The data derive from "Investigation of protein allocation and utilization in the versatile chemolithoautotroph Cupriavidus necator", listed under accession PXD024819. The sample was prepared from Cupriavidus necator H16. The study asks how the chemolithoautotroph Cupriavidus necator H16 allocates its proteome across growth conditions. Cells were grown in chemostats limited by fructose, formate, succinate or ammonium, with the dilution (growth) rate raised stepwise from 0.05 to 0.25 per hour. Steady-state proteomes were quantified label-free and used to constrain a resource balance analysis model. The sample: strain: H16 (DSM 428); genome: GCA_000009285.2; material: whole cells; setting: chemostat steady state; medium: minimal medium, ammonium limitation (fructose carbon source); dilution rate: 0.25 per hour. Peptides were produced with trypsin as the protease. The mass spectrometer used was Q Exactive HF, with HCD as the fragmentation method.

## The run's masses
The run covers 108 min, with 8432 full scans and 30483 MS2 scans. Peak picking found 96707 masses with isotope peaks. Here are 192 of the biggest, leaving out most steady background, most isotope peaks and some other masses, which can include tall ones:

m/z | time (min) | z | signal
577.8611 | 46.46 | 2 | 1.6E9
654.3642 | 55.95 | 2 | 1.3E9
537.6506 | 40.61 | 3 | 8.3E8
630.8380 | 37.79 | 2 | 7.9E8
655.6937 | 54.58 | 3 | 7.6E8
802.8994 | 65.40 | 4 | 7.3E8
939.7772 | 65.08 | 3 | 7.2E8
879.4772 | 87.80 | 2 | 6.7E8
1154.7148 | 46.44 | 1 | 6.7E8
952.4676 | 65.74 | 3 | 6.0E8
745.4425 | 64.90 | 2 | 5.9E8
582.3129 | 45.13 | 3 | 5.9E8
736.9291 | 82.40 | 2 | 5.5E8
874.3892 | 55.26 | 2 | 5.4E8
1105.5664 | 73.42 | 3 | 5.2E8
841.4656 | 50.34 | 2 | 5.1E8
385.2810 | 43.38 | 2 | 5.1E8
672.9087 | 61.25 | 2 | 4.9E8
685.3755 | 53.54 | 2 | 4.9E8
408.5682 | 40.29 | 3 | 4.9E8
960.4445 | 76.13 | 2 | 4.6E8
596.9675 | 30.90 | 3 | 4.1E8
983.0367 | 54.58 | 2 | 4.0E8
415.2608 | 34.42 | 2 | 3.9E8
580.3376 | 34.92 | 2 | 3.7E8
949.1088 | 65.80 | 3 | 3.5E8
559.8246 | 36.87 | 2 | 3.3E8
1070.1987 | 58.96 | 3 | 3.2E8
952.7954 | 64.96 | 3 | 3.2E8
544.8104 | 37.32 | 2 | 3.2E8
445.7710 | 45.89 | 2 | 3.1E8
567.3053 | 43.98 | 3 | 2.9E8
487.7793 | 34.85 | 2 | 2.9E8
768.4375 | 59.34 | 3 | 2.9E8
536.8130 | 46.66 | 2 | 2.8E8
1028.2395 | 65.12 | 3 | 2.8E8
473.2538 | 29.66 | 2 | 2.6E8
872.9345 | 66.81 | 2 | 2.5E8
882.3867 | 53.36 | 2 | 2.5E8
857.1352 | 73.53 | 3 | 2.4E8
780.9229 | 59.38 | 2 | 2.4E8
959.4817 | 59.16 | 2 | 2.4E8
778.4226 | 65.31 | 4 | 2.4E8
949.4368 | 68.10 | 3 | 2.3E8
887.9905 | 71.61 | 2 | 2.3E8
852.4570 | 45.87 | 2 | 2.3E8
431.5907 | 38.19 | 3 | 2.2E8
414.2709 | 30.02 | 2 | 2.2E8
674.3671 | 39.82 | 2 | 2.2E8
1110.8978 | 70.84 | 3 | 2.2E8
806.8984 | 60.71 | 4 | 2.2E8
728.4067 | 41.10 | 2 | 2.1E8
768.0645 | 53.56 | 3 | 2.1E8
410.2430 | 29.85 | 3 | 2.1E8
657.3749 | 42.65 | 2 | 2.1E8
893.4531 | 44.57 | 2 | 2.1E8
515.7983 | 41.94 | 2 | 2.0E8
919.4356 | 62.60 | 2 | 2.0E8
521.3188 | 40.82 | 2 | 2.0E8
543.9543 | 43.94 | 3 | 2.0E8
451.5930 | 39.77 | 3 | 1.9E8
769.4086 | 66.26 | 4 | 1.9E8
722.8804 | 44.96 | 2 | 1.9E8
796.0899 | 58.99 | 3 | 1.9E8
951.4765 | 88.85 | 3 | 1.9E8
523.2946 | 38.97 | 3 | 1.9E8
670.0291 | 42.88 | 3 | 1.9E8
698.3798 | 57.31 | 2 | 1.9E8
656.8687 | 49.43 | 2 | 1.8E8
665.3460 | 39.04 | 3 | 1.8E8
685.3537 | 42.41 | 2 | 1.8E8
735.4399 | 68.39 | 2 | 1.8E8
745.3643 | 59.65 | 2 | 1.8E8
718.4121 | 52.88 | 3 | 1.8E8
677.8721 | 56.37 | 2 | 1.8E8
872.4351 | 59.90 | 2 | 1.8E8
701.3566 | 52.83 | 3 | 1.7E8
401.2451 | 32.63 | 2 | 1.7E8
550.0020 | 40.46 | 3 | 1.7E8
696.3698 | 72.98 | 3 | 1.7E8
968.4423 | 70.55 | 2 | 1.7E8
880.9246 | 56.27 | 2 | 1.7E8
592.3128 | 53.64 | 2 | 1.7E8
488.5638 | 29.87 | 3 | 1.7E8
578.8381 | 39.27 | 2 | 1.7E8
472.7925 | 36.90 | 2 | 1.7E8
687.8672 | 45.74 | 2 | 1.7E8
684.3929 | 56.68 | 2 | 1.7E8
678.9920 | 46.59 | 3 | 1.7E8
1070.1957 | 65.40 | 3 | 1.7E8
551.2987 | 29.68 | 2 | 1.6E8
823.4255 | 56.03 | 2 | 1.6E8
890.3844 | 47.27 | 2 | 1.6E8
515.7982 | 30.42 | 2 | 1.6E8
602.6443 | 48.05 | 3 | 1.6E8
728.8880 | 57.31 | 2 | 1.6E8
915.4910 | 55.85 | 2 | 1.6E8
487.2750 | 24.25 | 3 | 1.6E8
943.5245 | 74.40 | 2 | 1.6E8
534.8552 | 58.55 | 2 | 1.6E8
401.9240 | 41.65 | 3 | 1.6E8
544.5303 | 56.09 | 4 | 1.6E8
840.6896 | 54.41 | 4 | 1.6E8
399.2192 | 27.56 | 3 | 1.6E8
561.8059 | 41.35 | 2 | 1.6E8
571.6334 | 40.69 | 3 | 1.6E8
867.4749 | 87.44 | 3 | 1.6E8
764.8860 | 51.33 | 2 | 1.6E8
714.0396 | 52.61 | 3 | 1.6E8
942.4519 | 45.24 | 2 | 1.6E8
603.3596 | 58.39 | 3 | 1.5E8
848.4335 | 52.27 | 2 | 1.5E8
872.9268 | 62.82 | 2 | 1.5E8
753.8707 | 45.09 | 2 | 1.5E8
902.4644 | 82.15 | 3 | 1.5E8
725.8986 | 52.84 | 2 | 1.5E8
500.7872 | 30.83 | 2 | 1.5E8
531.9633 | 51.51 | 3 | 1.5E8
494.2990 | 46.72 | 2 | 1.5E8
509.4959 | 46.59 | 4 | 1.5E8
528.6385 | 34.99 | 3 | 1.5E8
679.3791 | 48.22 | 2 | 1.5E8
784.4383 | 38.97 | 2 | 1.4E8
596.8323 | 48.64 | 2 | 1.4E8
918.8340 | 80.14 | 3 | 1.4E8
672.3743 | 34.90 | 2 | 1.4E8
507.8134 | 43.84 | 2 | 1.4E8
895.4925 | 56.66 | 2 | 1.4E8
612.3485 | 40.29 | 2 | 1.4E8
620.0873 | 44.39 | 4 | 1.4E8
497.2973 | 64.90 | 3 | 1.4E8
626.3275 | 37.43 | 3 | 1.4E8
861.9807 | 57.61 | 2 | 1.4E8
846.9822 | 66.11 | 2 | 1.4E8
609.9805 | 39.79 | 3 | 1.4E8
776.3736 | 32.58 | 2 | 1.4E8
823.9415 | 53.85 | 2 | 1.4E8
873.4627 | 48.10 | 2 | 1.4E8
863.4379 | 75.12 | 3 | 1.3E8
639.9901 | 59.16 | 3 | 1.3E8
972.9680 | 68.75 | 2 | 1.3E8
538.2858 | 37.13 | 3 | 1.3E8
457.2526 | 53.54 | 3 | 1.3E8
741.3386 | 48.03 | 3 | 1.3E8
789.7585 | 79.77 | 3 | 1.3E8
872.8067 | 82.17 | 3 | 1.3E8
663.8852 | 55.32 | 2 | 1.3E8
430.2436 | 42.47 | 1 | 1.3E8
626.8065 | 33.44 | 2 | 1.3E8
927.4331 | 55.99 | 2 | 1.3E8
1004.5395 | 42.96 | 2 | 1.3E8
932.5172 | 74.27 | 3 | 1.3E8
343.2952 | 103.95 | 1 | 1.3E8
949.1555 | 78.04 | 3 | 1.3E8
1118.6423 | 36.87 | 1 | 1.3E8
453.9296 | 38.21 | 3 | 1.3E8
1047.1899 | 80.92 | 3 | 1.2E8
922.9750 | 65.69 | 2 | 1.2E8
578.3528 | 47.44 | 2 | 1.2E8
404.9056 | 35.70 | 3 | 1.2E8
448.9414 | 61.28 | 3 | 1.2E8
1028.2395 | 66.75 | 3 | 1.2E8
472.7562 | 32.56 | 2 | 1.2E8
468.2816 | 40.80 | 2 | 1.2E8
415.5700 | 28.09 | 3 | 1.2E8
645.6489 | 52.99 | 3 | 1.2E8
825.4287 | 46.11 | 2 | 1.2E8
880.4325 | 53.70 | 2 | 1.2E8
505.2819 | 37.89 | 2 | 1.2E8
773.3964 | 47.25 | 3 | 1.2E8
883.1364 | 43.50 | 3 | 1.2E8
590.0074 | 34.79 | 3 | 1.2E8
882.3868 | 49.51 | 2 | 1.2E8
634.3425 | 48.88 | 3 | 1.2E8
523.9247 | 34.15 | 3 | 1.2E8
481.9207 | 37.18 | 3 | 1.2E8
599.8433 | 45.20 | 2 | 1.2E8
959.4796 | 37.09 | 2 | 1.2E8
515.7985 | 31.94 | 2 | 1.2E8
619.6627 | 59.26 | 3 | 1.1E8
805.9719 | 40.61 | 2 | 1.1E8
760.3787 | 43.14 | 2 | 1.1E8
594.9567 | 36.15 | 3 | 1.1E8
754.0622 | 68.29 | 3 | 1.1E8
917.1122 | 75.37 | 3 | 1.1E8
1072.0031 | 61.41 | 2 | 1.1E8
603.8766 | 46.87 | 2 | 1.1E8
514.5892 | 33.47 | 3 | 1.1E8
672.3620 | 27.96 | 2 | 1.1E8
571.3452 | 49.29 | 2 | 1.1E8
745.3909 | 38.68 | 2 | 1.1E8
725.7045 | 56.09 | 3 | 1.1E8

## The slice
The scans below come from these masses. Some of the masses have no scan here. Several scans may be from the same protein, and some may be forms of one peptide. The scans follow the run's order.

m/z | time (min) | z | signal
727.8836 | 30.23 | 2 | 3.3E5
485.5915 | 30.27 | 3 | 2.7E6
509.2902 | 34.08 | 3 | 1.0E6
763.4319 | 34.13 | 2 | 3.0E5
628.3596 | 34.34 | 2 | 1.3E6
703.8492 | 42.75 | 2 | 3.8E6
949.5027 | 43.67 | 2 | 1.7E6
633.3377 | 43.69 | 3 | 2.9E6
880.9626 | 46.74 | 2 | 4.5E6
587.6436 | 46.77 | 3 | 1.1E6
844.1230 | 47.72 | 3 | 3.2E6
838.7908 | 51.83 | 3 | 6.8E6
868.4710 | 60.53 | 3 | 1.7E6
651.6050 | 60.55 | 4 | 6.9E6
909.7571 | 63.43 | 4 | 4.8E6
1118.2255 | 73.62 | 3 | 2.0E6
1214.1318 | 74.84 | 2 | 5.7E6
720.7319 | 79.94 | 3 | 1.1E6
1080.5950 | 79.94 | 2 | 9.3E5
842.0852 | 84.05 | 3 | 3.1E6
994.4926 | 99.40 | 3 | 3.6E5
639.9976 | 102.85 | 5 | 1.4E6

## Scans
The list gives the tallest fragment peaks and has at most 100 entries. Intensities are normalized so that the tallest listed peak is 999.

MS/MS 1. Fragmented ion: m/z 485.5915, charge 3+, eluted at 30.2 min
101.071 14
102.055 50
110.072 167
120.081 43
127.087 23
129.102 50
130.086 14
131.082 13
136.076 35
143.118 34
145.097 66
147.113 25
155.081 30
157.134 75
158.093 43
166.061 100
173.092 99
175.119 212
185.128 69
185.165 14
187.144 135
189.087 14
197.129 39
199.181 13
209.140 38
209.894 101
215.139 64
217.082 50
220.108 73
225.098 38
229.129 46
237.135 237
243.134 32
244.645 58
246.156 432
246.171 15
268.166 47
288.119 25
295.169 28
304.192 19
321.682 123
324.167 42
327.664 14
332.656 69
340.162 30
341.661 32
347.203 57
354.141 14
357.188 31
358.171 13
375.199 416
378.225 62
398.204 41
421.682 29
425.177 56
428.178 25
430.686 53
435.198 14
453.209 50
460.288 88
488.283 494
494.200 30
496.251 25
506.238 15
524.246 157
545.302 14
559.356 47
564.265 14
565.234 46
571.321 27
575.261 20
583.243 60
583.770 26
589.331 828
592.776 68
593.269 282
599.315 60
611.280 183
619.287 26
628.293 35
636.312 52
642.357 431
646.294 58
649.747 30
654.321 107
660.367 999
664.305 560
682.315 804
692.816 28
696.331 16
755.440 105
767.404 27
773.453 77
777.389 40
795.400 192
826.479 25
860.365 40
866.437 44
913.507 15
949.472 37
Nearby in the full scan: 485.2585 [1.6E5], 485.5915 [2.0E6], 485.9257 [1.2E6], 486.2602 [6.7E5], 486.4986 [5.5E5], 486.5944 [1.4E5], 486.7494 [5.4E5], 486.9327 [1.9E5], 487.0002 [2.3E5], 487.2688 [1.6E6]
What it could be:
* VHSEASAIATLEAR	99%
Protein: Chromosome partition protein Smc (smc, Q0KA09)
Identified fragments:
m/z 660.367: y6
m/z 589.331: y5
m/z 682.315: b7
m/z 664.305: b7-H2O
m/z 488.283: y4
m/z 246.156: y2
m/z 642.357: y6-H2O
m/z 375.199: y3
m/z 593.269: b6-H2O
m/z 237.135: b2
m/z 175.119: y1
m/z 795.400: b8
m/z 611.280: b6
m/z 110.072: immonium H
m/z 524.246: b5
m/z 187.144: int(TL-CO)
m/z 321.682: y6-H2O++
m/z 654.321: a7
m/z 755.440: y7-H2O
m/z 173.092: int(AT)
m/z 773.453: y7
m/z 157.134: int(AI-CO)
m/z 185.128: int(AI)
m/z 332.656: b7-H2O++
m/z 145.097: int(AT-CO)
m/z 215.139: int(TL)
m/z 378.225: y7-H2O++
m/z 244.645: y4++
m/z 425.177: int(HSEA)
m/z 102.055: immonium E
m/z 453.209: b4
m/z 217.082: int(SE)
m/z 229.129: y2-NH3
m/z 866.437: b9
m/z 158.093: y1-NH3
m/z 324.167: b3
m/z 398.204: b8++
m/z 777.389: b8-H2O
m/z 197.129: int(TL-H2O)
m/z 225.098: int(HS)
m/z 209.140: a2
m/z 949.472: b10-H2O
m/z 243.134: int(LE)
m/z 341.661: b7++
m/z 357.188: y3-H2O
m/z 155.081: int(AT-H2O)
m/z 295.169: y5++
m/z 571.321: y5-H2O
m/z 767.404: a8
m/z 826.479: y8-H2O
m/z 496.251: a5
m/z 288.119: int(SEA)
m/z 913.507: y9-H2O
m/z 506.238: b5-H2O
m/z 189.087: int(SE-CO)
m/z 435.198: b4-H2O
m/z 354.141: int(HSE)
m/z 358.171: y3-NH3

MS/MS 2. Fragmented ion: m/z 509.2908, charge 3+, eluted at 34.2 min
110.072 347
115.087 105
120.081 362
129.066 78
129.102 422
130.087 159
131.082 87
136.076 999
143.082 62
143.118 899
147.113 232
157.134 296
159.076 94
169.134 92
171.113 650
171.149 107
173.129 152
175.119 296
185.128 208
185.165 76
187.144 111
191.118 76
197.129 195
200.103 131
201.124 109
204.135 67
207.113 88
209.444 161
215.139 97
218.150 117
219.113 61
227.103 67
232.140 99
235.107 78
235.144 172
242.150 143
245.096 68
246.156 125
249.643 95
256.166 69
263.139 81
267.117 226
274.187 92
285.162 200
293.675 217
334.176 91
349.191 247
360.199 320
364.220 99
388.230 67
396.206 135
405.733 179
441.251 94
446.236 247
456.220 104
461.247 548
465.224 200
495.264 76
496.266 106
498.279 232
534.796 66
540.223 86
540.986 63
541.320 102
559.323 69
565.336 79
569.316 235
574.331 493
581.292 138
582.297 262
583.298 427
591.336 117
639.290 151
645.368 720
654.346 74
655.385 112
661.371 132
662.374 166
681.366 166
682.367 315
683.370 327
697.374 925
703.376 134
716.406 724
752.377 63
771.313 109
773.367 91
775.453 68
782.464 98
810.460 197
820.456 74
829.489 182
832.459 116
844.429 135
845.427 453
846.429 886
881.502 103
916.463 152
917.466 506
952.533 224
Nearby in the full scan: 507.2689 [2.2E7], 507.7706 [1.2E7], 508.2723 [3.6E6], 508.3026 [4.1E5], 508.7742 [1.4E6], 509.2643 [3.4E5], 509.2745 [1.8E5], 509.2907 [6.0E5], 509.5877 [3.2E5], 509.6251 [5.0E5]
What it could be:
* NRVQAQIAALTGQR	99%
Protein: Chromosome partition protein Smc (smc, Q0KA09)
Identified fragments:
m/z 697.374: b6
m/z 716.406: y7
m/z 645.368: y6
m/z 461.247: y4
m/z 574.331: y5
m/z 360.199: y3
m/z 175.119: y1
m/z 349.191: b6++
m/z 569.316: b5
m/z 498.279: b4
m/z 952.533: b9
m/z 285.162: b5++
m/z 810.460: b7
m/z 829.489: y8
m/z 405.733: b7++
m/z 881.502: b8
m/z 541.320: a5
m/z 782.464: a7
m/z 249.643: b4++
m/z 441.251: b8++
m/z 256.166: int(IAA)

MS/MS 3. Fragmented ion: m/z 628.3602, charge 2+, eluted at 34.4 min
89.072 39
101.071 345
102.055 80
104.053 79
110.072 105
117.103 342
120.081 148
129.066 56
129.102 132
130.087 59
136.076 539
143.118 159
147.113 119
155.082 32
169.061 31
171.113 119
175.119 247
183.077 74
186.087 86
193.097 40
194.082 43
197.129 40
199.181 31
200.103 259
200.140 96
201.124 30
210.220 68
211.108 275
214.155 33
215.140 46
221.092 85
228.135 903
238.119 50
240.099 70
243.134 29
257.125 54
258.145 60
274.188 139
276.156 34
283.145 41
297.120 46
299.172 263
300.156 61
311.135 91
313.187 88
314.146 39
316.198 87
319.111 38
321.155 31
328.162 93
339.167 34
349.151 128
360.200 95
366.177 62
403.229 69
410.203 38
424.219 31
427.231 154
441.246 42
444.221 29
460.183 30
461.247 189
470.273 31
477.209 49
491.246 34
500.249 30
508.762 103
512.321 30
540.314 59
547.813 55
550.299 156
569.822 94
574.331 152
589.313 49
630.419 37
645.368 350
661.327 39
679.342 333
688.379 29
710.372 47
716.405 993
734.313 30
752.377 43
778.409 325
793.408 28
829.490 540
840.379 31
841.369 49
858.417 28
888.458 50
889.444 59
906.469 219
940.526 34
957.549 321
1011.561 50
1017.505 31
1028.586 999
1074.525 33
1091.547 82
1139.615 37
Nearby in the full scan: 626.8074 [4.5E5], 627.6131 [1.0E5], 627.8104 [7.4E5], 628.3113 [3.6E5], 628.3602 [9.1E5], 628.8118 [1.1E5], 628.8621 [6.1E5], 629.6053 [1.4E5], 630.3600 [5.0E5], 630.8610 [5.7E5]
Against scan 2, the neutral mass is about 270.14 Da lighter. Recurring here: scan 2's y1, y3, y4, y5, y6, y7 and y8. Moved by the same mass: that scan's b4 to 228.135 (b2 here), b5 to 299.172 (b3 here), b6 to 427.231 (b4 here), b7 to 540.314 (b5 here).
What it could be:
* VQAQIAALTGQR	99%
Protein: Chromosome partition protein Smc (smc, Q0KA09)
Identified fragments:
m/z 1028.586: y10
m/z 716.405: y7
m/z 228.135: b2
m/z 829.490: y8
m/z 645.368: y6
m/z 101.071: immonium Q
m/z 957.549: y9
m/z 211.108: b2-NH3
m/z 299.172: b3
m/z 200.103: int(QA)
m/z 175.119: y1
m/z 461.247: y4
m/z 427.231: b4
m/z 574.331: y5
m/z 200.140: a2
m/z 360.200: y3
m/z 569.822: y11-H2O++
m/z 328.162: int(QAQ)
m/z 313.187: int(AQI)
m/z 186.087: int(GQ)
m/z 540.314: b5
m/z 1011.561: y10-NH3
m/z 215.140: int(LT)
m/z 441.246: int(QAQI)
m/z 197.129: int(LT-H2O)
m/z 410.203: b4-NH3
m/z 1139.615: y11-NH3
m/z 940.526: y9-NH3
m/z 470.273: y9-H2O++
m/z 512.321: a5
m/z 444.221: y4-NH3

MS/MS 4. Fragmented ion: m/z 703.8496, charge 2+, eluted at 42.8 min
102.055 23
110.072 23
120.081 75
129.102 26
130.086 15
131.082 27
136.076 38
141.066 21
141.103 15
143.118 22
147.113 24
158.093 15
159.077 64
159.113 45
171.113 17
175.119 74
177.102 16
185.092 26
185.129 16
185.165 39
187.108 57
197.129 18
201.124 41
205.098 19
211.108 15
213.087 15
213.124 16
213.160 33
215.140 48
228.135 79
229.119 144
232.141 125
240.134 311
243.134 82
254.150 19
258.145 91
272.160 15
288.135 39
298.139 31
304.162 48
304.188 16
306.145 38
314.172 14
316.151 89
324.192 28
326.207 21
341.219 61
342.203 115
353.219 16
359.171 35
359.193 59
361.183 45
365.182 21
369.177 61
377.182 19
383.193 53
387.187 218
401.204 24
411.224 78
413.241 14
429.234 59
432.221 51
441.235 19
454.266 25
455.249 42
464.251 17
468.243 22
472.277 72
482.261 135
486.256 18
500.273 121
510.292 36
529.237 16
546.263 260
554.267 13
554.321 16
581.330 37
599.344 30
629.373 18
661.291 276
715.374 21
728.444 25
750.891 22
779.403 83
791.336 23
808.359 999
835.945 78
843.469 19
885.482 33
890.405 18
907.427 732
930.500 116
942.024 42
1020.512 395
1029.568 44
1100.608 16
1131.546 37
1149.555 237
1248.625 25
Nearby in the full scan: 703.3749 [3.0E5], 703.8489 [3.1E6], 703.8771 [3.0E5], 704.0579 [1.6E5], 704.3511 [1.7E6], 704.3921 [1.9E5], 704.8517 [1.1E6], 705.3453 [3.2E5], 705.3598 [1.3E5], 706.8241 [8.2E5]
What it could be:
* ASVELVFDNAEGR	99%
Protein: Chromosome partition protein Smc (smc, Q0KA09)
Identified fragments:
m/z 808.359: y7
m/z 907.427: y8
m/z 1020.512: y9
m/z 240.134: b3-H2O
m/z 661.291: y6
m/z 546.263: y5
m/z 1149.555: y10
m/z 387.187: b4
m/z 229.119: int(VE)
m/z 482.261: b5-H2O
m/z 232.141: y2
m/z 500.273: b5
m/z 342.203: int(VEL)
m/z 258.145: b3
m/z 316.151: int(SVE)
m/z 243.134: int(EL)
m/z 120.081: immonium F
m/z 175.119: y1
m/z 472.277: a5
m/z 159.077: b2
m/z 369.177: b4-H2O
m/z 359.193: a4
m/z 429.234: int(SVEL)
m/z 187.108: int(SV)
m/z 432.221: y4
m/z 215.140: int(EL-CO)
m/z 159.113: int(SV-CO)
m/z 361.183: y3
m/z 201.124: int(VE-CO)
m/z 185.165: int(LV-CO)
m/z 581.330: b6-H2O
m/z 1131.546: y10-H2O
m/z 213.160: int(LV)
m/z 298.139: int(SVE-H2O)
m/z 599.344: b6
m/z 324.192: int(VEL-H2O)
m/z 131.082: a2
m/z 1248.625: y11
m/z 102.055: immonium E
m/z 791.336: y7-NH3
m/z 141.066: b2-H2O
m/z 890.405: y8-NH3
m/z 529.237: y5-NH3
m/z 211.108: int(VE-H2O)
m/z 158.093: y1-NH3
Further peaks fit a co-eluting peptide: GFTAVSDVNLQVR, charge 2, m/z 703.38; its peaks: b2 205.098, b3 306.145, b4 377.182, y5 629.373, y6 728.444, y7 843.469, y8 930.500, y9 1029.568, y10 1100.608

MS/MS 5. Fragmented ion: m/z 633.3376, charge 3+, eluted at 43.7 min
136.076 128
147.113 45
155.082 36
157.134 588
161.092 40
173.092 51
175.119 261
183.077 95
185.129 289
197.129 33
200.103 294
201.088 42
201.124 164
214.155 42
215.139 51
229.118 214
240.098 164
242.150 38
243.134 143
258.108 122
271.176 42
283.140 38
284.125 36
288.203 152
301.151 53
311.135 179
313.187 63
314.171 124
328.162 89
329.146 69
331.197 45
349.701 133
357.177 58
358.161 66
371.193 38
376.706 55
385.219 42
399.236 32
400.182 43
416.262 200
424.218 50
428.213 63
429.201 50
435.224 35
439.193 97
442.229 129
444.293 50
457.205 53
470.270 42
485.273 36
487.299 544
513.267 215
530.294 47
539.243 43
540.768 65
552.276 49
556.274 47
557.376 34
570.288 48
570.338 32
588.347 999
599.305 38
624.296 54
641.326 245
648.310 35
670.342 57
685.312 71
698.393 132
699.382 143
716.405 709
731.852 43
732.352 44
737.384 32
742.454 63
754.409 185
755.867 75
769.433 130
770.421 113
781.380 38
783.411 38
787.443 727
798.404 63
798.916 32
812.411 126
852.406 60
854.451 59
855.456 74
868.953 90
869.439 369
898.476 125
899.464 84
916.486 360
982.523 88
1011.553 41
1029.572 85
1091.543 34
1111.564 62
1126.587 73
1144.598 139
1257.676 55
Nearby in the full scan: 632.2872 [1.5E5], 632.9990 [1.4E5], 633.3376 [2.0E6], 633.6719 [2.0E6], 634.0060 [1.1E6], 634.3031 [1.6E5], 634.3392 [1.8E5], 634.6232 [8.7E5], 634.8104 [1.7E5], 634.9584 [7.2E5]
What it could be:
* AIEQAQIDLEAQTAQLR	99%
Protein: Chromosome partition protein Smc (smc, Q0KA09)
Identified fragments:
m/z 588.347: y5
m/z 787.443: y7
m/z 716.405: y6
m/z 157.134: a2
m/z 487.299: y4
m/z 869.439: b8
m/z 916.486: y8
m/z 200.103: int(QA)
m/z 185.129: b2
m/z 175.119: y1
m/z 641.326: b6
m/z 513.267: b5
m/z 229.118: int(ID)
m/z 416.262: y3
m/z 754.409: b7
m/z 311.135: int(EQA-H2O)
m/z 201.124: int(ID-CO)
m/z 240.098: int(EQ-H2O)
m/z 288.203: y2
m/z 699.382: y6-NH3
m/z 243.134: int(IE)
m/z 1144.598: y10
m/z 349.701: y6-H2O++
m/z 698.393: y6-H2O
m/z 769.433: y7-H2O
m/z 442.229: b4
m/z 898.476: y8-H2O
m/z 314.171: b3
m/z 258.108: int(EQ)
m/z 770.421: y7-NH3
m/z 183.077: int(EA-H2O)
m/z 328.162: int(QAQ)
m/z 982.523: b9
m/z 1029.572: y9
m/z 899.464: y8-NH3
m/z 1126.587: y10-H2O
m/z 329.146: int(EQA)
m/z 358.161: int(DLE)
m/z 313.187: int(AQI)
m/z 428.213: int(AQID)
m/z 1111.564: b10
m/z 852.406: b8-NH3
m/z 357.177: int(QID)
m/z 1257.676: y11
m/z 624.296: b6-NH3
m/z 457.205: int(EQAQ)
m/z 301.151: int(AQT)
m/z 215.139: int(IE-CO)
m/z 173.092: int(TA)
m/z 424.218: b4-H2O
m/z 429.201: int(DLEA)
m/z 470.270: y4-NH3
m/z 201.088: int(EA)
m/z 385.219: y7-H2O++
m/z 271.176: y2-NH3
m/z 214.155: int(QI-CO)
m/z 1011.553: y9-H2O
m/z 283.140: int(AQT-H2O)
m/z 371.193: int(IEQ)
m/z 242.150: int(QI)
m/z 155.082: int(TA-H2O)
m/z 485.273: a5
m/z 570.338: y5-H2O
m/z 399.236: y3-NH3
m/z 737.384: b7-NH3

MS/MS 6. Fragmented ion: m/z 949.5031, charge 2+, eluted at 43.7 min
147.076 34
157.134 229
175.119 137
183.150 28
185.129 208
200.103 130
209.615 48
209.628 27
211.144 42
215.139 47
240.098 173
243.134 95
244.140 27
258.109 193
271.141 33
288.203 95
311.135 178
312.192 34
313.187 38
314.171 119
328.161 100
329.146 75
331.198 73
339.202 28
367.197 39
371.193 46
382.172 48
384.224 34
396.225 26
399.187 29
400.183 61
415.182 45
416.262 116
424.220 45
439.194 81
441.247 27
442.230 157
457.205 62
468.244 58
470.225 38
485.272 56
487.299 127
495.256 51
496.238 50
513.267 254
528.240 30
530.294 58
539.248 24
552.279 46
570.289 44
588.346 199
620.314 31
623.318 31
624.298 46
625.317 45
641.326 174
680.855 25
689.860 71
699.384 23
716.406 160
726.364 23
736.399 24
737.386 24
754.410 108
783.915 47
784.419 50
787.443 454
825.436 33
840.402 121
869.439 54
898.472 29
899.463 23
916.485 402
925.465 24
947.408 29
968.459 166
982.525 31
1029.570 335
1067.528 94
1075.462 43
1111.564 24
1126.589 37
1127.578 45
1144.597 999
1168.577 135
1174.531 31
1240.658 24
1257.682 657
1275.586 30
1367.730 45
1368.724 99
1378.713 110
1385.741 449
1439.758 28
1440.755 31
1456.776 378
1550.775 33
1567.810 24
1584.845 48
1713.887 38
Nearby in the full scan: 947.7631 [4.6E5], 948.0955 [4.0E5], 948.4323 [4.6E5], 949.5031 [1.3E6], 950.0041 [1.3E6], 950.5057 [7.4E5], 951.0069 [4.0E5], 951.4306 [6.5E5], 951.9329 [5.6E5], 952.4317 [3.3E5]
The same neutral mass as scan 5, at another charge and at about the same time. Shared peaks include scan 5's y4, y5, y6, y7, y8, y9, y10 and y11.
What it could be:
* AIEQAQIDLEAQTAQLR	99%
Protein: Chromosome partition protein Smc (smc, Q0KA09)
Identified fragments:
m/z 1144.597: y10
m/z 1257.682: y11
m/z 787.443: y7
m/z 1385.741: y12
m/z 916.485: y8
m/z 1456.776: y13
m/z 1029.570: y9
m/z 513.267: b5
m/z 157.134: a2
m/z 185.129: b2
m/z 588.346: y5
m/z 258.109: int(EQ)
m/z 311.135: int(EQA-H2O)
m/z 641.326: b6
m/z 240.098: int(EQ-H2O)
m/z 716.406: y6
m/z 442.230: b4
m/z 175.119: y1
m/z 200.103: int(QA)
m/z 487.299: y4
m/z 314.171: b3
m/z 416.262: y3
m/z 754.410: b7
m/z 328.161: int(QAQ)
m/z 1368.724: y12-NH3
m/z 243.134: int(IE)
m/z 288.203: y2
m/z 329.146: int(EQA)
m/z 457.205: int(EQAQ)
m/z 485.272: a5
m/z 869.439: b8
m/z 495.256: b5-H2O
m/z 784.419: y14-H2O++ isotope
m/z 496.238: b5-NH3
m/z 1584.845: y14
m/z 783.915: y14-H2O++
m/z 215.139: int(IE-CO)
m/z 624.298: b6-NH3
m/z 371.193: int(IEQ)
m/z 424.220: b4-H2O
m/z 1127.578: y10-NH3
m/z 1367.730: y12-H2O
m/z 1713.887: y15
m/z 313.187: int(AQI)
m/z 1126.589: y10-H2O
m/z 1440.755: y13-NH3 isotope
m/z 982.525: b9
m/z 623.318: b6-H2O
m/z 898.472: y8-H2O
m/z 1439.758: y13-NH3
m/z 441.247: int(QAQI)
m/z 1111.564: b10
m/z 737.386: b7-NH3
m/z 736.399: b7-H2O
m/z 1240.658: y11-NH3
m/z 1567.810: y14-NH3
m/z 699.384: y6-NH3
m/z 899.463: y8-NH3

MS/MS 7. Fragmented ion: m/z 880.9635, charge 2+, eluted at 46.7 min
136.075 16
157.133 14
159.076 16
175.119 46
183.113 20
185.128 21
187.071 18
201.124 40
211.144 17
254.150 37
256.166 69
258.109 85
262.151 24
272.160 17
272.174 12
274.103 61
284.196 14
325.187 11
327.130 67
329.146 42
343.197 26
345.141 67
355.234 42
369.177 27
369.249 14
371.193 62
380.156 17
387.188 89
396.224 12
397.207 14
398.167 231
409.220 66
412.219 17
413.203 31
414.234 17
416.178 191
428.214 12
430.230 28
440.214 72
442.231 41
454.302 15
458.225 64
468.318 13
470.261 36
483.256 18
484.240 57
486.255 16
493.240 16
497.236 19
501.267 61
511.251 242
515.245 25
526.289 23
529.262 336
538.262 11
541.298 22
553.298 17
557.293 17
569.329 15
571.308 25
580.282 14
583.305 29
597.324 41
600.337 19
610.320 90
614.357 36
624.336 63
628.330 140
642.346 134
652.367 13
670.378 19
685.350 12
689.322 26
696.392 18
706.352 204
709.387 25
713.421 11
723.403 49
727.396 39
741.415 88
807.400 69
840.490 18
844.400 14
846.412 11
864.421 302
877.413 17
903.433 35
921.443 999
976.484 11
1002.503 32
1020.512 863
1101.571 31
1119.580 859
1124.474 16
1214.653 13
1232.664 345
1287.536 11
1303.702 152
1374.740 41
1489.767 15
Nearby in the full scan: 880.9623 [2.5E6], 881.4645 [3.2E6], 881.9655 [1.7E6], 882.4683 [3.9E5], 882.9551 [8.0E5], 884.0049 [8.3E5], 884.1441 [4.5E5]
What it could be:
* LSADAAIVVGGTPAEFSR	99%
Protein: Probable extra-cytoplasmic solute receptor (H16_B0512, Q0K3W5)
Identified fragments:
m/z 921.443: y9
m/z 1020.512: y10
m/z 1119.580: y11
m/z 1232.664: y12
m/z 529.262: b6
m/z 864.421: y8
m/z 511.251: b6-H2O
m/z 706.352: y6
m/z 1303.702: y13
m/z 642.346: b7
m/z 387.188: b4
m/z 741.415: b8
m/z 258.109: int(ADA)
m/z 440.214: b5-H2O
m/z 807.400: y7
m/z 256.166: int(AAI)
m/z 345.141: int(SADA)
m/z 409.220: y3
m/z 458.225: b5
m/z 624.336: b7-H2O
m/z 371.193: int(DAAI)
m/z 501.267: a6
m/z 274.103: int(SAD)
m/z 723.403: b8-H2O
m/z 175.119: y1
m/z 329.146: int(ADAA)
m/z 355.234: int(AAIV)
m/z 1374.740: y14
m/z 201.124: b2
m/z 254.150: b3-H2O
m/z 903.433: y9-H2O
m/z 1002.503: y10-H2O
m/z 1101.571: y11-H2O
m/z 430.230: a5
m/z 369.177: b4-H2O
m/z 689.322: y6-NH3
m/z 262.151: y2
m/z 185.128: int(AI)
m/z 183.113: b2-H2O
m/z 840.490: b9
m/z 187.071: int(AD)
m/z 272.160: b3
m/z 159.076: int(SA)
m/z 1489.767: y15
m/z 369.249: int(IVVG)
m/z 157.133: int(AI-CO)
m/z 284.196: int(AIV)
m/z 1214.653: y12-H2O
m/z 538.262: y4
m/z 846.412: y8-H2O
m/z 713.421: a8

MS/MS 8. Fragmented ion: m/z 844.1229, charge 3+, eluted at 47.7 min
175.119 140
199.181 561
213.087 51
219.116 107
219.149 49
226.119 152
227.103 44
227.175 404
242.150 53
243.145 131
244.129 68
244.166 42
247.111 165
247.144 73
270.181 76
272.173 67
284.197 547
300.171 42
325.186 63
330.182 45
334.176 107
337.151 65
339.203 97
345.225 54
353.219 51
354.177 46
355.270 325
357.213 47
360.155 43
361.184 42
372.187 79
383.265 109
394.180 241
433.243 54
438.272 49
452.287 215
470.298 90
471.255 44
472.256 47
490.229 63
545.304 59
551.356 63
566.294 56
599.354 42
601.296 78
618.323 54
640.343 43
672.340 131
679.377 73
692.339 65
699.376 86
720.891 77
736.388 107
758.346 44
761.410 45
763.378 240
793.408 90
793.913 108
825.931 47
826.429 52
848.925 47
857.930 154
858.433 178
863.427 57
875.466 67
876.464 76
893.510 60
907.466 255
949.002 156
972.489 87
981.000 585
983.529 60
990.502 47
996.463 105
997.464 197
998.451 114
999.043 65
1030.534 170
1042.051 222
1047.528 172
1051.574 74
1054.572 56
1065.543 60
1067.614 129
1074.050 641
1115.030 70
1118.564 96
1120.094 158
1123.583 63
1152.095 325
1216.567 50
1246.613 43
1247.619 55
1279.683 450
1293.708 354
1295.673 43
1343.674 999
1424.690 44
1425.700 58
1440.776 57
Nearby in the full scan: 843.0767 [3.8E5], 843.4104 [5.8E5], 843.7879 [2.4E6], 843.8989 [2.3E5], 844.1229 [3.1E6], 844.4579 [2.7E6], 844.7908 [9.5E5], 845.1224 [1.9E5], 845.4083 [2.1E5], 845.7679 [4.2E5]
What it could be:
* LLGVSVFVENKPGAAGNIAM[Oxidation]AEVAR via the M+1 peak	99%
Protein: Probable extra-cytoplasmic solute receptor (H16_B0512, Q0K3W5)
Identified fragments:
m/z 1343.674: y14
m/z 1074.050: y21++
m/z 981.000: y19++
m/z 199.181: a2
m/z 284.197: b3
m/z 1279.683: y14-CH4SO
m/z 227.175: b2
m/z 355.270: a4
m/z 1152.095: y23++
m/z 907.466: y18++
m/z 763.378: y7
m/z 1042.051: y21-CH4SO++
m/z 452.287: b5-H2O
m/z 858.433: y17++ isotope
m/z 1047.528: y10
m/z 1030.534: y20++
m/z 1120.094: y23-CH4SO++
m/z 949.002: y19-CH4SO++
m/z 857.930: y17++
m/z 226.119: int(PGA)
m/z 175.119: y1
m/z 243.145: int(NK)
m/z 672.340: y14++
m/z 383.265: b4
m/z 793.913: y16++ isotope
m/z 736.388: y15++
m/z 334.176: int(SVF)
m/z 1118.564: y11
m/z 470.298: b5
m/z 793.408: y16++
m/z 972.489: y9-H2O
m/z 699.376: y7-CH4SO
m/z 372.187: int(ENK)
m/z 270.181: int(LGV)
m/z 876.464: y8
m/z 247.144: int(VF)
m/z 244.129: int(GVS)
m/z 875.466: y18-CH4SO++
m/z 692.339: y6
m/z 490.229: int(FVEN)
m/z 1123.583: y22++
m/z 551.356: b6-H2O
m/z 1065.543: y21-NH3++
m/z 983.529: y10-CH4SO
m/z 545.304: y5
m/z 1247.619: y13 isotope
m/z 433.243: int(VSVF)
m/z 345.225: y3
m/z 826.429: y17-CH4SO++ isotope
m/z 219.149: int(VF-CO)
m/z 357.213: int(LGVS)
m/z 848.925: y17-H2O++
m/z 990.502: y9
m/z 825.931: y17-CH4SO++
m/z 354.177: int(PGAAG)
m/z 761.410: y16-CH4SO++
m/z 471.255: int(VENK)
m/z 1246.613: y13
m/z 640.343: y14-CH4SO++

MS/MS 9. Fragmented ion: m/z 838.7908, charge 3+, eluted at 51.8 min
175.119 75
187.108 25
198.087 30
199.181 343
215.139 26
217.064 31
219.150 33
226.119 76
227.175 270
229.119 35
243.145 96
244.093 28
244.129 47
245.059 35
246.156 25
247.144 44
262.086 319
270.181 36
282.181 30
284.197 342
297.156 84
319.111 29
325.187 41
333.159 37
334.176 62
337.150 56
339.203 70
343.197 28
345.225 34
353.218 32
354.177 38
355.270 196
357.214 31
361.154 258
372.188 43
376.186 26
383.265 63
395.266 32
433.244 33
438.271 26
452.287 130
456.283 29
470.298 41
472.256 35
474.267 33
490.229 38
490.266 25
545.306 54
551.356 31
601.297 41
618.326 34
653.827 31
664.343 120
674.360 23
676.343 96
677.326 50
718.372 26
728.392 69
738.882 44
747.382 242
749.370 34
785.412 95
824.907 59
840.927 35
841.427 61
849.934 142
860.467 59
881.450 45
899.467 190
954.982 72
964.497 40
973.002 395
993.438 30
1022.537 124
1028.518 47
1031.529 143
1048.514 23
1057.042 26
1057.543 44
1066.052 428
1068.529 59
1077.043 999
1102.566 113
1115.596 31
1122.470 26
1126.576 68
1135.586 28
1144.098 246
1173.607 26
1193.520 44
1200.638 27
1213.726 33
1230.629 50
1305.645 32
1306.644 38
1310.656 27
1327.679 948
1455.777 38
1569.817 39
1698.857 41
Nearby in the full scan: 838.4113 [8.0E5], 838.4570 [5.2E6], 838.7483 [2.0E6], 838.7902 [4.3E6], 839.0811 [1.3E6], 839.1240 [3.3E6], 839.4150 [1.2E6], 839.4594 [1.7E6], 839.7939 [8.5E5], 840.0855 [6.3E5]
What it could be:
* LLGVSVFVENKPGAAGNIAMAEVAR via the M+1 peak	99%
Protein: Probable extra-cytoplasmic solute receptor (H16_B0512, Q0K3W5)
Identified fragments:
m/z 1327.679: y14
m/z 1066.052: y21++
m/z 973.002: y19++
m/z 199.181: a2
m/z 284.197: b3
m/z 227.175: b2
m/z 1144.098: y23++
m/z 747.382: y7
m/z 355.270: a4
m/z 899.467: y18++
m/z 1031.529: y10
m/z 849.934: y17++
m/z 452.287: b5-H2O
m/z 1022.537: y20++
m/z 664.343: y14++
m/z 1102.566: y11
m/z 243.145: int(NK)
m/z 676.343: y6
m/z 785.412: y16++
m/z 297.156: int(PGAA)
m/z 226.119: int(PGA)
m/z 175.119: y1
m/z 728.392: y15++
m/z 383.265: b4
m/z 334.176: int(SVF)
m/z 841.427: y17-NH3++
m/z 860.467: y8
m/z 545.306: y5
m/z 1230.629: y13
m/z 244.129: int(GVS)
m/z 247.144: int(VF)
m/z 1057.543: y21-NH3++
m/z 372.188: int(ENK)
m/z 470.298: b5
m/z 1698.857: y17
m/z 964.497: y19-NH3++
m/z 1569.817: y16
m/z 490.229: int(FVEN)
m/z 354.177: int(PGAAG)
m/z 1455.777: y15
m/z 270.181: int(LGV)
m/z 840.927: y17-H2O++
m/z 229.119: int(VE)
m/z 345.225: y3
m/z 474.267: y4
m/z 433.244: int(VSVF)
m/z 219.150: int(VF-CO)
m/z 551.356: b6-H2O
m/z 357.214: int(LGVS)
m/z 1115.596: y22++
m/z 1135.586: y23-NH3++
m/z 244.093: int(EN)
m/z 343.197: int(GVSV)
m/z 1200.638: y24++
m/z 1310.656: y14-NH3
m/z 1173.607: y12
m/z 376.186: int(FVE)
m/z 1057.042: y21-H2O++
m/z 246.156: y2
m/z 187.108: int(VS)

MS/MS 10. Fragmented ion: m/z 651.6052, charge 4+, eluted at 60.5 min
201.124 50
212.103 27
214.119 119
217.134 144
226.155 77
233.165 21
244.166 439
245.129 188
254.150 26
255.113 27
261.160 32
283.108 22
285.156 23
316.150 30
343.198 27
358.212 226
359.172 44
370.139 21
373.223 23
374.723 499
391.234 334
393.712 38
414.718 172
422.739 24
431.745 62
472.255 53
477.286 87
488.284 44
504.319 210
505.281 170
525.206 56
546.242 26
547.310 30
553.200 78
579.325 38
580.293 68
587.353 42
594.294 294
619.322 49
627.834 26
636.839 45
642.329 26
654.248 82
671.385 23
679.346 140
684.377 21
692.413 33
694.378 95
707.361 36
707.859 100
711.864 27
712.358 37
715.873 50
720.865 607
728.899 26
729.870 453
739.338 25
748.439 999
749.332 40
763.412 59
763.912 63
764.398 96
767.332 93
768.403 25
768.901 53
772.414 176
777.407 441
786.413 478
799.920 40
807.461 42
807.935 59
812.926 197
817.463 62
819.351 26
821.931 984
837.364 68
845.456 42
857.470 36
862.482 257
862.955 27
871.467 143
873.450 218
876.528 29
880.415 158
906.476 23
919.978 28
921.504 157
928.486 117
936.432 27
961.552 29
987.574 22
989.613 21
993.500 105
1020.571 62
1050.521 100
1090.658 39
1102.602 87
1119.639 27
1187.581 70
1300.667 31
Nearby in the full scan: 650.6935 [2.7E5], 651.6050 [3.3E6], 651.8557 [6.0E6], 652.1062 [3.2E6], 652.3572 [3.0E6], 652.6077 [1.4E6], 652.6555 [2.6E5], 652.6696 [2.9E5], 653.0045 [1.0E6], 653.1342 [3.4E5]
What it could be:
* ADDNHTLILGHIGTLAVNPFIFPK	99%
Protein: Probable extra-cytoplasmic solute receptor (H16_B0512, Q0K3W5)
Identified fragments:
m/z 748.439: y6
m/z 821.931: b16++
m/z 720.865: b14-H2O++
m/z 374.723: y6++
m/z 786.413: b15++
m/z 729.870: b14++
m/z 777.407: b15-H2O++
m/z 244.166: y2
m/z 391.234: y3
m/z 594.294: b11++
m/z 862.482: y7
m/z 358.212: int(PFI)
m/z 504.319: y4
m/z 812.926: b16-H2O++
m/z 245.129: int(PF)
m/z 505.281: int(PFIF)
m/z 880.415: b8
m/z 217.134: int(PF-CO)
m/z 871.467: b17++
m/z 679.346: b13++
m/z 214.119: int(VN)
m/z 928.486: b18++
m/z 993.500: b9
m/z 1050.521: b10
m/z 767.332: b7
m/z 654.248: b6
m/z 553.200: b5
m/z 226.155: y2-H2O
m/z 1187.581: b11
m/z 431.745: y7++
m/z 525.206: a5
m/z 472.255: int(NPFI)
m/z 619.322: b18+++
m/z 359.172: int(NPF)
m/z 845.456: y7-NH3
m/z 261.160: int(FI)
m/z 1300.667: b12
m/z 961.552: y8
m/z 919.978: b18-NH3++
m/z 212.103: int(NP)
m/z 862.955: b17-NH3++
m/z 343.198: int(GTLA)
m/z 739.338: a7
m/z 373.223: y3-H2O
m/z 285.156: int(AVN)
m/z 233.165: int(FI-CO)

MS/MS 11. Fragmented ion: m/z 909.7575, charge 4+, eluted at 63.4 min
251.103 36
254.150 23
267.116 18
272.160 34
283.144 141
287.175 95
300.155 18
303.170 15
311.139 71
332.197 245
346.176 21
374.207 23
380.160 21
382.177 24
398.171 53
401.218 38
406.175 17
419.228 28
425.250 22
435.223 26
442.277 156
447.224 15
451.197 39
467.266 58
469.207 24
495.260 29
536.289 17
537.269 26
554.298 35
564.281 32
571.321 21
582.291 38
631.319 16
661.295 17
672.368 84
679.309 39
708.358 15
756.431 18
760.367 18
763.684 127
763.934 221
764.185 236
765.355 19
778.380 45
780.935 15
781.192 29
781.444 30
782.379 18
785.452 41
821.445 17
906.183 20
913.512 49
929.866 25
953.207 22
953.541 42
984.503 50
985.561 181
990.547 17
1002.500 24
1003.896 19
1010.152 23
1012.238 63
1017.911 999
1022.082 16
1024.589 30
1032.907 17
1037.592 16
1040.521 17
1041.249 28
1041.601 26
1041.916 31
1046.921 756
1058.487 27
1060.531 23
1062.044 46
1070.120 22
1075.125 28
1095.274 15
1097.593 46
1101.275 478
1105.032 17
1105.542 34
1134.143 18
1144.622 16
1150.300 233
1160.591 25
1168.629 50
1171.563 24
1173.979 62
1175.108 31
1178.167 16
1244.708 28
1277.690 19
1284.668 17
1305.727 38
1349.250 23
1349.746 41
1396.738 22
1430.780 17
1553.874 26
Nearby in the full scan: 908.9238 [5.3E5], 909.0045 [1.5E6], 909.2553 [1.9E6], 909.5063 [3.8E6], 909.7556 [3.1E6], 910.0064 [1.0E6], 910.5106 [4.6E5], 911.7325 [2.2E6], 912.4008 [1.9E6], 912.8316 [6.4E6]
What it could be:
* LAFYSPPAAARPLETPAGLRPLMSLVQITEPGIR via the M+3 peak	90%
Protein: Chromosome partition protein Smc (smc, Q0KA09)
Identified fragments:
m/z 1017.911: y29+++
m/z 1046.921: y30+++
m/z 1101.275: y31+++
m/z 332.197: b3
m/z 1150.300: y32+++
m/z 985.561: y28+++
m/z 442.277: y4
m/z 283.144: int(FY-CO)
m/z 672.368: y6
m/z 311.139: int(FY)
m/z 1173.979: y33+++
m/z 467.266: a4
m/z 398.171: int(FYS)
m/z 913.512: y8
m/z 953.541: y27+++ isotope
m/z 785.452: y7
m/z 582.291: b5
m/z 251.103: int(YS)
m/z 554.298: y5-NH3
m/z 564.281: b5-H2O
m/z 1024.589: y19++
m/z 495.260: b4
m/z 1244.708: y23++
m/z 1553.874: y14
m/z 469.207: int(AFYS)
m/z 382.177: int(AFY)
m/z 953.207: y27+++
m/z 425.250: y4-NH3
m/z 380.160: int(FYS-H2O)
m/z 571.321: y5

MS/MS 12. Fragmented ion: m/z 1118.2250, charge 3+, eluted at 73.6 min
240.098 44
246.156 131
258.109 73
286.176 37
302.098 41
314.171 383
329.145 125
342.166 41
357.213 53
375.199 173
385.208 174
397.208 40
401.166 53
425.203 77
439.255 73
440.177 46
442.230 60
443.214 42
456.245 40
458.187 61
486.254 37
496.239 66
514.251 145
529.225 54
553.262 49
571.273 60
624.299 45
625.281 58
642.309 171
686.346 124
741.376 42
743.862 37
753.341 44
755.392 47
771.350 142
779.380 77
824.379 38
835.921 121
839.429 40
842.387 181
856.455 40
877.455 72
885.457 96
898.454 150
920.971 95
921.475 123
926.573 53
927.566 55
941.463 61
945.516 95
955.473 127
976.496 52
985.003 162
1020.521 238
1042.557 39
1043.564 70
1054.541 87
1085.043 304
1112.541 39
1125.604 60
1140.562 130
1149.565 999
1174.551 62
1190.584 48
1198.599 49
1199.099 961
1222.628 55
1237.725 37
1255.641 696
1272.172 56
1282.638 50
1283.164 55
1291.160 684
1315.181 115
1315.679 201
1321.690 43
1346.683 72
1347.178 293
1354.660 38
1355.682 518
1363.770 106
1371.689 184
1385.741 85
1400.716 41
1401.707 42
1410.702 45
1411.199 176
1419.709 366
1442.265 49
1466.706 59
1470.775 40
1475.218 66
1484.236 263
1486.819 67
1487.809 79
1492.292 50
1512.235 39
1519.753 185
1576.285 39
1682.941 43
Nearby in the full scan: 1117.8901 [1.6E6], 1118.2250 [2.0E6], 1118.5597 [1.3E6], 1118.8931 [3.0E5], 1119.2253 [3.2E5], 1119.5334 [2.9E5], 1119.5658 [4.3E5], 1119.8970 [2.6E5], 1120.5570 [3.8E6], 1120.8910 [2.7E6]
What it could be:
* AELAEQEALVEEAQAVLADAEESVPRLDEAR via the M+1 peak	99%
Protein: Chromosome partition protein Smc (smc, Q0KA09)
Identified fragments:
m/z 1149.565: y21++
m/z 1199.099: y22++
m/z 1255.641: y23++
m/z 1291.160: y24++
m/z 1355.682: y25++
m/z 314.171: b3
m/z 1419.709: y26++
m/z 1085.043: y20++
m/z 1347.178: y25-NH3++
m/z 1484.236: y27++
m/z 1020.521: y19++
m/z 1519.753: y28++
m/z 1371.689: y12
m/z 842.387: b8
m/z 1411.199: y26-NH3++
m/z 385.208: b4
m/z 375.199: y3
m/z 642.309: b6
m/z 985.003: y18++
m/z 514.251: b5
m/z 771.350: b7
m/z 246.156: y2
m/z 1140.562: y21-H2O++
m/z 955.473: b9
m/z 329.145: int(AEQ)
m/z 686.346: y12++
m/z 921.475: y17++ isotope
m/z 835.921: y15++
m/z 885.457: y16++
m/z 920.971: y17++
m/z 1054.541: b10
m/z 779.380: y14++
m/z 258.109: int(EQ)
m/z 1346.683: y25-H2O++
m/z 1043.564: y9 isotope
m/z 496.239: b5-H2O
m/z 1475.218: y27-H2O++
m/z 458.187: int(AEQE)
m/z 442.230: int(LAEQ)
m/z 625.281: b6-NH3
m/z 357.213: a4
m/z 976.496: y18-NH3++
m/z 1282.638: y11-H2O
m/z 1190.584: y22-NH3++
m/z 1410.702: y26-H2O++
m/z 624.299: b6-H2O
m/z 240.098: int(EQ-H2O)
m/z 753.341: b7-H2O
m/z 443.214: int(ELAE)
m/z 856.455: y7
m/z 1576.285: y29++
m/z 1042.557: y9
m/z 824.379: b8-H2O
m/z 1354.660: y12-NH3
m/z 486.254: a5
m/z 743.862: y13++
m/z 286.176: a3

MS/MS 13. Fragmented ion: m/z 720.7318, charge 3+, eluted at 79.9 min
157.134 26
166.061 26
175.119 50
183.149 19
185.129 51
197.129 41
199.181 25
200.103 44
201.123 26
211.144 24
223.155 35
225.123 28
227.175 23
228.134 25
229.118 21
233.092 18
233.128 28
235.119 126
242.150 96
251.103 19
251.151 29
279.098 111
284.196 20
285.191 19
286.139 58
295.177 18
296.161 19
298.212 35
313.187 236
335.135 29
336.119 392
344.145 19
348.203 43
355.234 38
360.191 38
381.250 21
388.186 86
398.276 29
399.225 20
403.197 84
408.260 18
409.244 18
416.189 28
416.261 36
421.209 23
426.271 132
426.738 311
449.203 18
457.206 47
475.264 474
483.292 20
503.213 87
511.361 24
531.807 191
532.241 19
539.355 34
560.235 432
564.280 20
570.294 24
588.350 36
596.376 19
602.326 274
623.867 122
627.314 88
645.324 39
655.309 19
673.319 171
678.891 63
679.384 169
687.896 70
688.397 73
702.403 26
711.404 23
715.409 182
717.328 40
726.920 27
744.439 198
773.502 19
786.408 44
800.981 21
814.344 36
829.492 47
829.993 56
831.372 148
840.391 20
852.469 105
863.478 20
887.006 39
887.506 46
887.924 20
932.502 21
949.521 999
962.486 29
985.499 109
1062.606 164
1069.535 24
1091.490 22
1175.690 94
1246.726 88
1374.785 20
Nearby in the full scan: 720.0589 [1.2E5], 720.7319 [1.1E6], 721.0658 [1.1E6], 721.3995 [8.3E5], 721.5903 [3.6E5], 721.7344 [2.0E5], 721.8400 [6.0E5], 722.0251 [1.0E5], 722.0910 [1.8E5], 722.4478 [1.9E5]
What it could be:
* [Gln->pyro-Glu]-QLYDGLLQALLPHIGELQR	99%
Protein: DNA mismatch repair protein MutS (mutS, Q0KCC0)
Identified fragments:
m/z 949.521: y8
m/z 475.264: y8++
m/z 560.235: b5
m/z 336.119: int(YDG)
m/z 426.738: y7++
m/z 602.326: y5
m/z 313.187: int(LQA)
m/z 744.439: y13++
m/z 531.807: y9++
m/z 715.409: y6
m/z 673.319: b6
m/z 679.384: y12-NH3++
m/z 1062.606: y9
m/z 426.271: int(LLQA)
m/z 235.119: int(PH)
m/z 623.867: y11++
m/z 279.098: int(YD)
m/z 985.499: b9
m/z 852.469: y7
m/z 242.150: int(LQ)
m/z 1175.690: y10
m/z 1246.726: y11
m/z 503.213: b4
m/z 388.186: b3
m/z 688.397: y12++ isotope
m/z 687.896: y12++
m/z 678.891: y12-H2O++
m/z 286.139: int(DGL)
m/z 829.993: y15++ isotope
m/z 185.129: int(AL)
m/z 175.119: y1
m/z 829.492: y15++
m/z 887.506: y16++ isotope
m/z 786.408: b7
m/z 200.103: int(QA)
m/z 348.203: int(LPH)
m/z 197.129: a2
m/z 645.324: a6
m/z 887.006: y16++
m/z 355.234: int(LLQ)
m/z 360.191: a3
m/z 416.261: y3
m/z 588.350: y10++
m/z 298.212: int(ALL)
m/z 223.155: int(HI-CO)
m/z 251.151: int(HI)
m/z 225.123: b2
m/z 157.134: int(AL-CO)
m/z 199.181: int(LL-CO)
m/z 211.144: int(LP)
m/z 227.175: int(LL)
m/z 800.981: y14++
m/z 932.502: y8-NH3
m/z 1374.785: y12
m/z 284.196: int(GLL)
m/z 399.225: int(DGLL)
m/z 183.149: int(LP-CO)
m/z 532.241: a5
m/z 251.103: int(YD-CO)
m/z 655.309: b6-H2O
m/z 449.203: int(LYDG)

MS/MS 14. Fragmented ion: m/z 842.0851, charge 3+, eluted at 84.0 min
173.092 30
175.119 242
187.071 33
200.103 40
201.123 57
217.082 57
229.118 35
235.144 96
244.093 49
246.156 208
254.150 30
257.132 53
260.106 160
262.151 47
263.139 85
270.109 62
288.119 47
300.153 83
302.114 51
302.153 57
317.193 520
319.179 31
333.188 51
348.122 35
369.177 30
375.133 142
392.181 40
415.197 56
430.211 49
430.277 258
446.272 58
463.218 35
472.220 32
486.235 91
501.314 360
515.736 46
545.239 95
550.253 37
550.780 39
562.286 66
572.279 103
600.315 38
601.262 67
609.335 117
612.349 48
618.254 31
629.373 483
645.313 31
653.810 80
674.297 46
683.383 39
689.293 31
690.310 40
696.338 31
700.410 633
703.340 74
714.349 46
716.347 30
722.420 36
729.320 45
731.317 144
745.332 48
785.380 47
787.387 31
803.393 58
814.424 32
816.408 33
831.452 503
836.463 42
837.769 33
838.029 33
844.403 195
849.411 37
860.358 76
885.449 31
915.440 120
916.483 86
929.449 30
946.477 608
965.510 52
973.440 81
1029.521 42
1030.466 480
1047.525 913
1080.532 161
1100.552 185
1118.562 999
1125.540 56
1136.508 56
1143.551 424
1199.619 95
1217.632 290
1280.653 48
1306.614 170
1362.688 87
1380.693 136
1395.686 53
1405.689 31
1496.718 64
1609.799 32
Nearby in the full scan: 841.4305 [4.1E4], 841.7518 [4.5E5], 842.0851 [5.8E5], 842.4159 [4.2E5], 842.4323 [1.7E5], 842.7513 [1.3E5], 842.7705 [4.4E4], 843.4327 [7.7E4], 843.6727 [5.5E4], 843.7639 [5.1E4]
What it could be:
* AVMQDWLADIYVATDMAQALAAR via the M+1 peak	99%
Protein: Chromosome partition protein Smc (smc, Q0KA09)
Identified fragments:
m/z 1118.562: y11
m/z 1047.525: y10
m/z 700.410: y7
m/z 946.477: y9
m/z 317.193: y3
m/z 831.452: y8
m/z 629.373: y6
m/z 1030.466: b9
m/z 1143.551: b10
m/z 501.314: y5
m/z 1217.632: y12
m/z 430.277: y4
m/z 175.119: y1
m/z 246.156: y2
m/z 844.403: b7
m/z 1100.552: y11-H2O
m/z 1306.614: b11
m/z 260.106: int(MQ)
m/z 731.317: b6
m/z 375.133: int(MQD)
m/z 1380.693: y13
m/z 915.440: b8
m/z 235.144: int(YV-CO)
m/z 1199.619: y12-H2O
m/z 545.239: b5
m/z 486.235: int(DWLA)
m/z 1362.688: y13-H2O
m/z 263.139: int(YV)
m/z 300.153: int(LAD)
m/z 270.109: int(ATD-H2O)
m/z 217.082: int(TD)
m/z 201.123: int(DI-CO)
m/z 302.153: b3
m/z 415.197: int(DWL)
m/z 1125.540: b10-H2O
m/z 302.114: int(DW)
m/z 244.093: int(QD)
m/z 430.211: b4
m/z 612.349: y6-NH3
m/z 288.119: int(ATD)
m/z 1029.521: y10-H2O
m/z 200.103: int(AQ)
m/z 392.181: int(DIY)
m/z 683.383: y7-NH3
m/z 550.780: y11-H2O++
m/z 600.315: y12-H2O++
m/z 348.122: int(TDM)
m/z 229.118: int(DI)
m/z 463.218: int(ADIY)
m/z 187.071: int(AD)
m/z 816.408: a7
m/z 814.424: y8-NH3
m/z 1405.689: b12
m/z 173.092: int(AT)
m/z 929.449: y9-NH3

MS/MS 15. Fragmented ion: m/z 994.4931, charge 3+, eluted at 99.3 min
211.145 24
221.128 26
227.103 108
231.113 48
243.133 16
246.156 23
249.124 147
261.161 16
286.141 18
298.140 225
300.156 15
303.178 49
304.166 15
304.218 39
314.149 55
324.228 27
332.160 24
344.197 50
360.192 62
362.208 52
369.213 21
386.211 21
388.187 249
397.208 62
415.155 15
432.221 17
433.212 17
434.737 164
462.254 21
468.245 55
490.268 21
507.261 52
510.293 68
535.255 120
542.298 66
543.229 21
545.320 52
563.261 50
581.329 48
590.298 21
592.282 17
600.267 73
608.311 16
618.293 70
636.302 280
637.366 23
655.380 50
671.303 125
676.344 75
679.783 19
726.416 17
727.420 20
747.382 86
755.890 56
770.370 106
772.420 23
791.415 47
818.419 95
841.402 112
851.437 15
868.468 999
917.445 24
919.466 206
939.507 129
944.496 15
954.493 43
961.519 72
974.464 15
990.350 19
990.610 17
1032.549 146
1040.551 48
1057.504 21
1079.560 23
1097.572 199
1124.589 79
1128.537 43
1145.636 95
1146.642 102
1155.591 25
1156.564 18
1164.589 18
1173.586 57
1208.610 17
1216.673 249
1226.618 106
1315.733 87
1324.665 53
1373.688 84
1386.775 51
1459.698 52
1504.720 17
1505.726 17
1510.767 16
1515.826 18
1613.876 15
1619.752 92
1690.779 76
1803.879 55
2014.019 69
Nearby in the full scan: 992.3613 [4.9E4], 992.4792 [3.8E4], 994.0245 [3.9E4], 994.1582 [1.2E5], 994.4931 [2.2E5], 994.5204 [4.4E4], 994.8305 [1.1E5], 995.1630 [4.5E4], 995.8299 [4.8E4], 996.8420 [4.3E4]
What it could be: unassigned

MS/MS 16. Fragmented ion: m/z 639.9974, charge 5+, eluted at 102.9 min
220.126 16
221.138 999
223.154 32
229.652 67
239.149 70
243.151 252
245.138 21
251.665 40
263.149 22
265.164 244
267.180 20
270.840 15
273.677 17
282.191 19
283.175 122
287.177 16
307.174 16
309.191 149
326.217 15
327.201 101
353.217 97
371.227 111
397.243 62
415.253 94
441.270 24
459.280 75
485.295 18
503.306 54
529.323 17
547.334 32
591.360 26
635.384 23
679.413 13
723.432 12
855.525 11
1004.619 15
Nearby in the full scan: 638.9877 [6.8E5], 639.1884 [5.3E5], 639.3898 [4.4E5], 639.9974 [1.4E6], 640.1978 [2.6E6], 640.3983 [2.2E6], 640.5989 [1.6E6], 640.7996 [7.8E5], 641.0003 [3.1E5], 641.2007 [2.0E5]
What it could be: no reliable match

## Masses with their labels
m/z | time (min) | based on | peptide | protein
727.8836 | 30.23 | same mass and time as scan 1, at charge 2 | VHSEASAIATLEAR | smc
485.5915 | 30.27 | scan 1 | VHSEASAIATLEAR | smc
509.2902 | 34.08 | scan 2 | NRVQAQIAALTGQR | smc
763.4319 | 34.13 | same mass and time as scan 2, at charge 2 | NRVQAQIAALTGQR | smc
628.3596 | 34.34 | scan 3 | VQAQIAALTGQR | smc
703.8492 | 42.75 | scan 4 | ASVELVFDNAEGR | smc
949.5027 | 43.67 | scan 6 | AIEQAQIDLEAQTAQLR | smc
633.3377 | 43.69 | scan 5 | AIEQAQIDLEAQTAQLR | smc
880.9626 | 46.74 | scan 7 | LSADAAIVVGGTPAEFSR | Probable extra-cytoplasmic solute receptor (Q0K3W5)
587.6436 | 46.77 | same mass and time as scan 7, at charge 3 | LSADAAIVVGGTPAEFSR | Probable extra-cytoplasmic solute receptor (Q0K3W5)
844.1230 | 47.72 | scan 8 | LLGVSVFVENKPGAAGNIAM[Oxidation]AEVAR via the M+1 peak | Probable extra-cytoplasmic solute receptor (Q0K3W5)
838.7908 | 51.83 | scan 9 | LLGVSVFVENKPGAAGNIAMAEVAR via the M+1 peak | Probable extra-cytoplasmic solute receptor (Q0K3W5)
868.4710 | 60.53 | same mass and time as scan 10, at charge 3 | ADDNHTLILGHIGTLAVNPFIFPK | Probable extra-cytoplasmic solute receptor (Q0K3W5)
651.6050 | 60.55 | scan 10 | ADDNHTLILGHIGTLAVNPFIFPK | Probable extra-cytoplasmic solute receptor (Q0K3W5)
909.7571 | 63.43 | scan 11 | LAFYSPPAAARPLETPAGLRPLMSLVQITEPGIR via the M+3 peak | smc
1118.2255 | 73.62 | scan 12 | AELAEQEALVEEAQAVLADAEESVPRLDEAR via the M+1 peak | smc
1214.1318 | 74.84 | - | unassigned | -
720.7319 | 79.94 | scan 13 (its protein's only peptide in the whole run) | [Gln->pyro-Glu]-QLYDGLLQALLPHIGELQR | mutS (rests on one peptide)
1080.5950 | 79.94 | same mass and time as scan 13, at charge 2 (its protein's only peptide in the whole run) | [Gln->pyro-Glu]-QLYDGLLQALLPHIGELQR | mutS (rests on one peptide)
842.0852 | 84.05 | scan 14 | AVMQDWLADIYVATDMAQALAAR via the M+1 peak | smc
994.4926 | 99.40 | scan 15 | unassigned | -
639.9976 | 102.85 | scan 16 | unassigned | -

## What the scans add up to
- Scans 1, 2, 3, 4, 5, 6, 11, 12 and 14: 8 peptides of Chromosome partition protein Smc (smc, Q0KA09). These scans cover residues 78-90, 250-266, 315-328, 442-472, 479-492 and 569-625 of its 1171 residues.
- Scans 7, 8, 9 and 10: 3 peptides of Probable extra-cytoplasmic solute receptor (H16_B0512, Q0K3W5). These scans cover residues 64-112 and 291-308 of its 329 residues.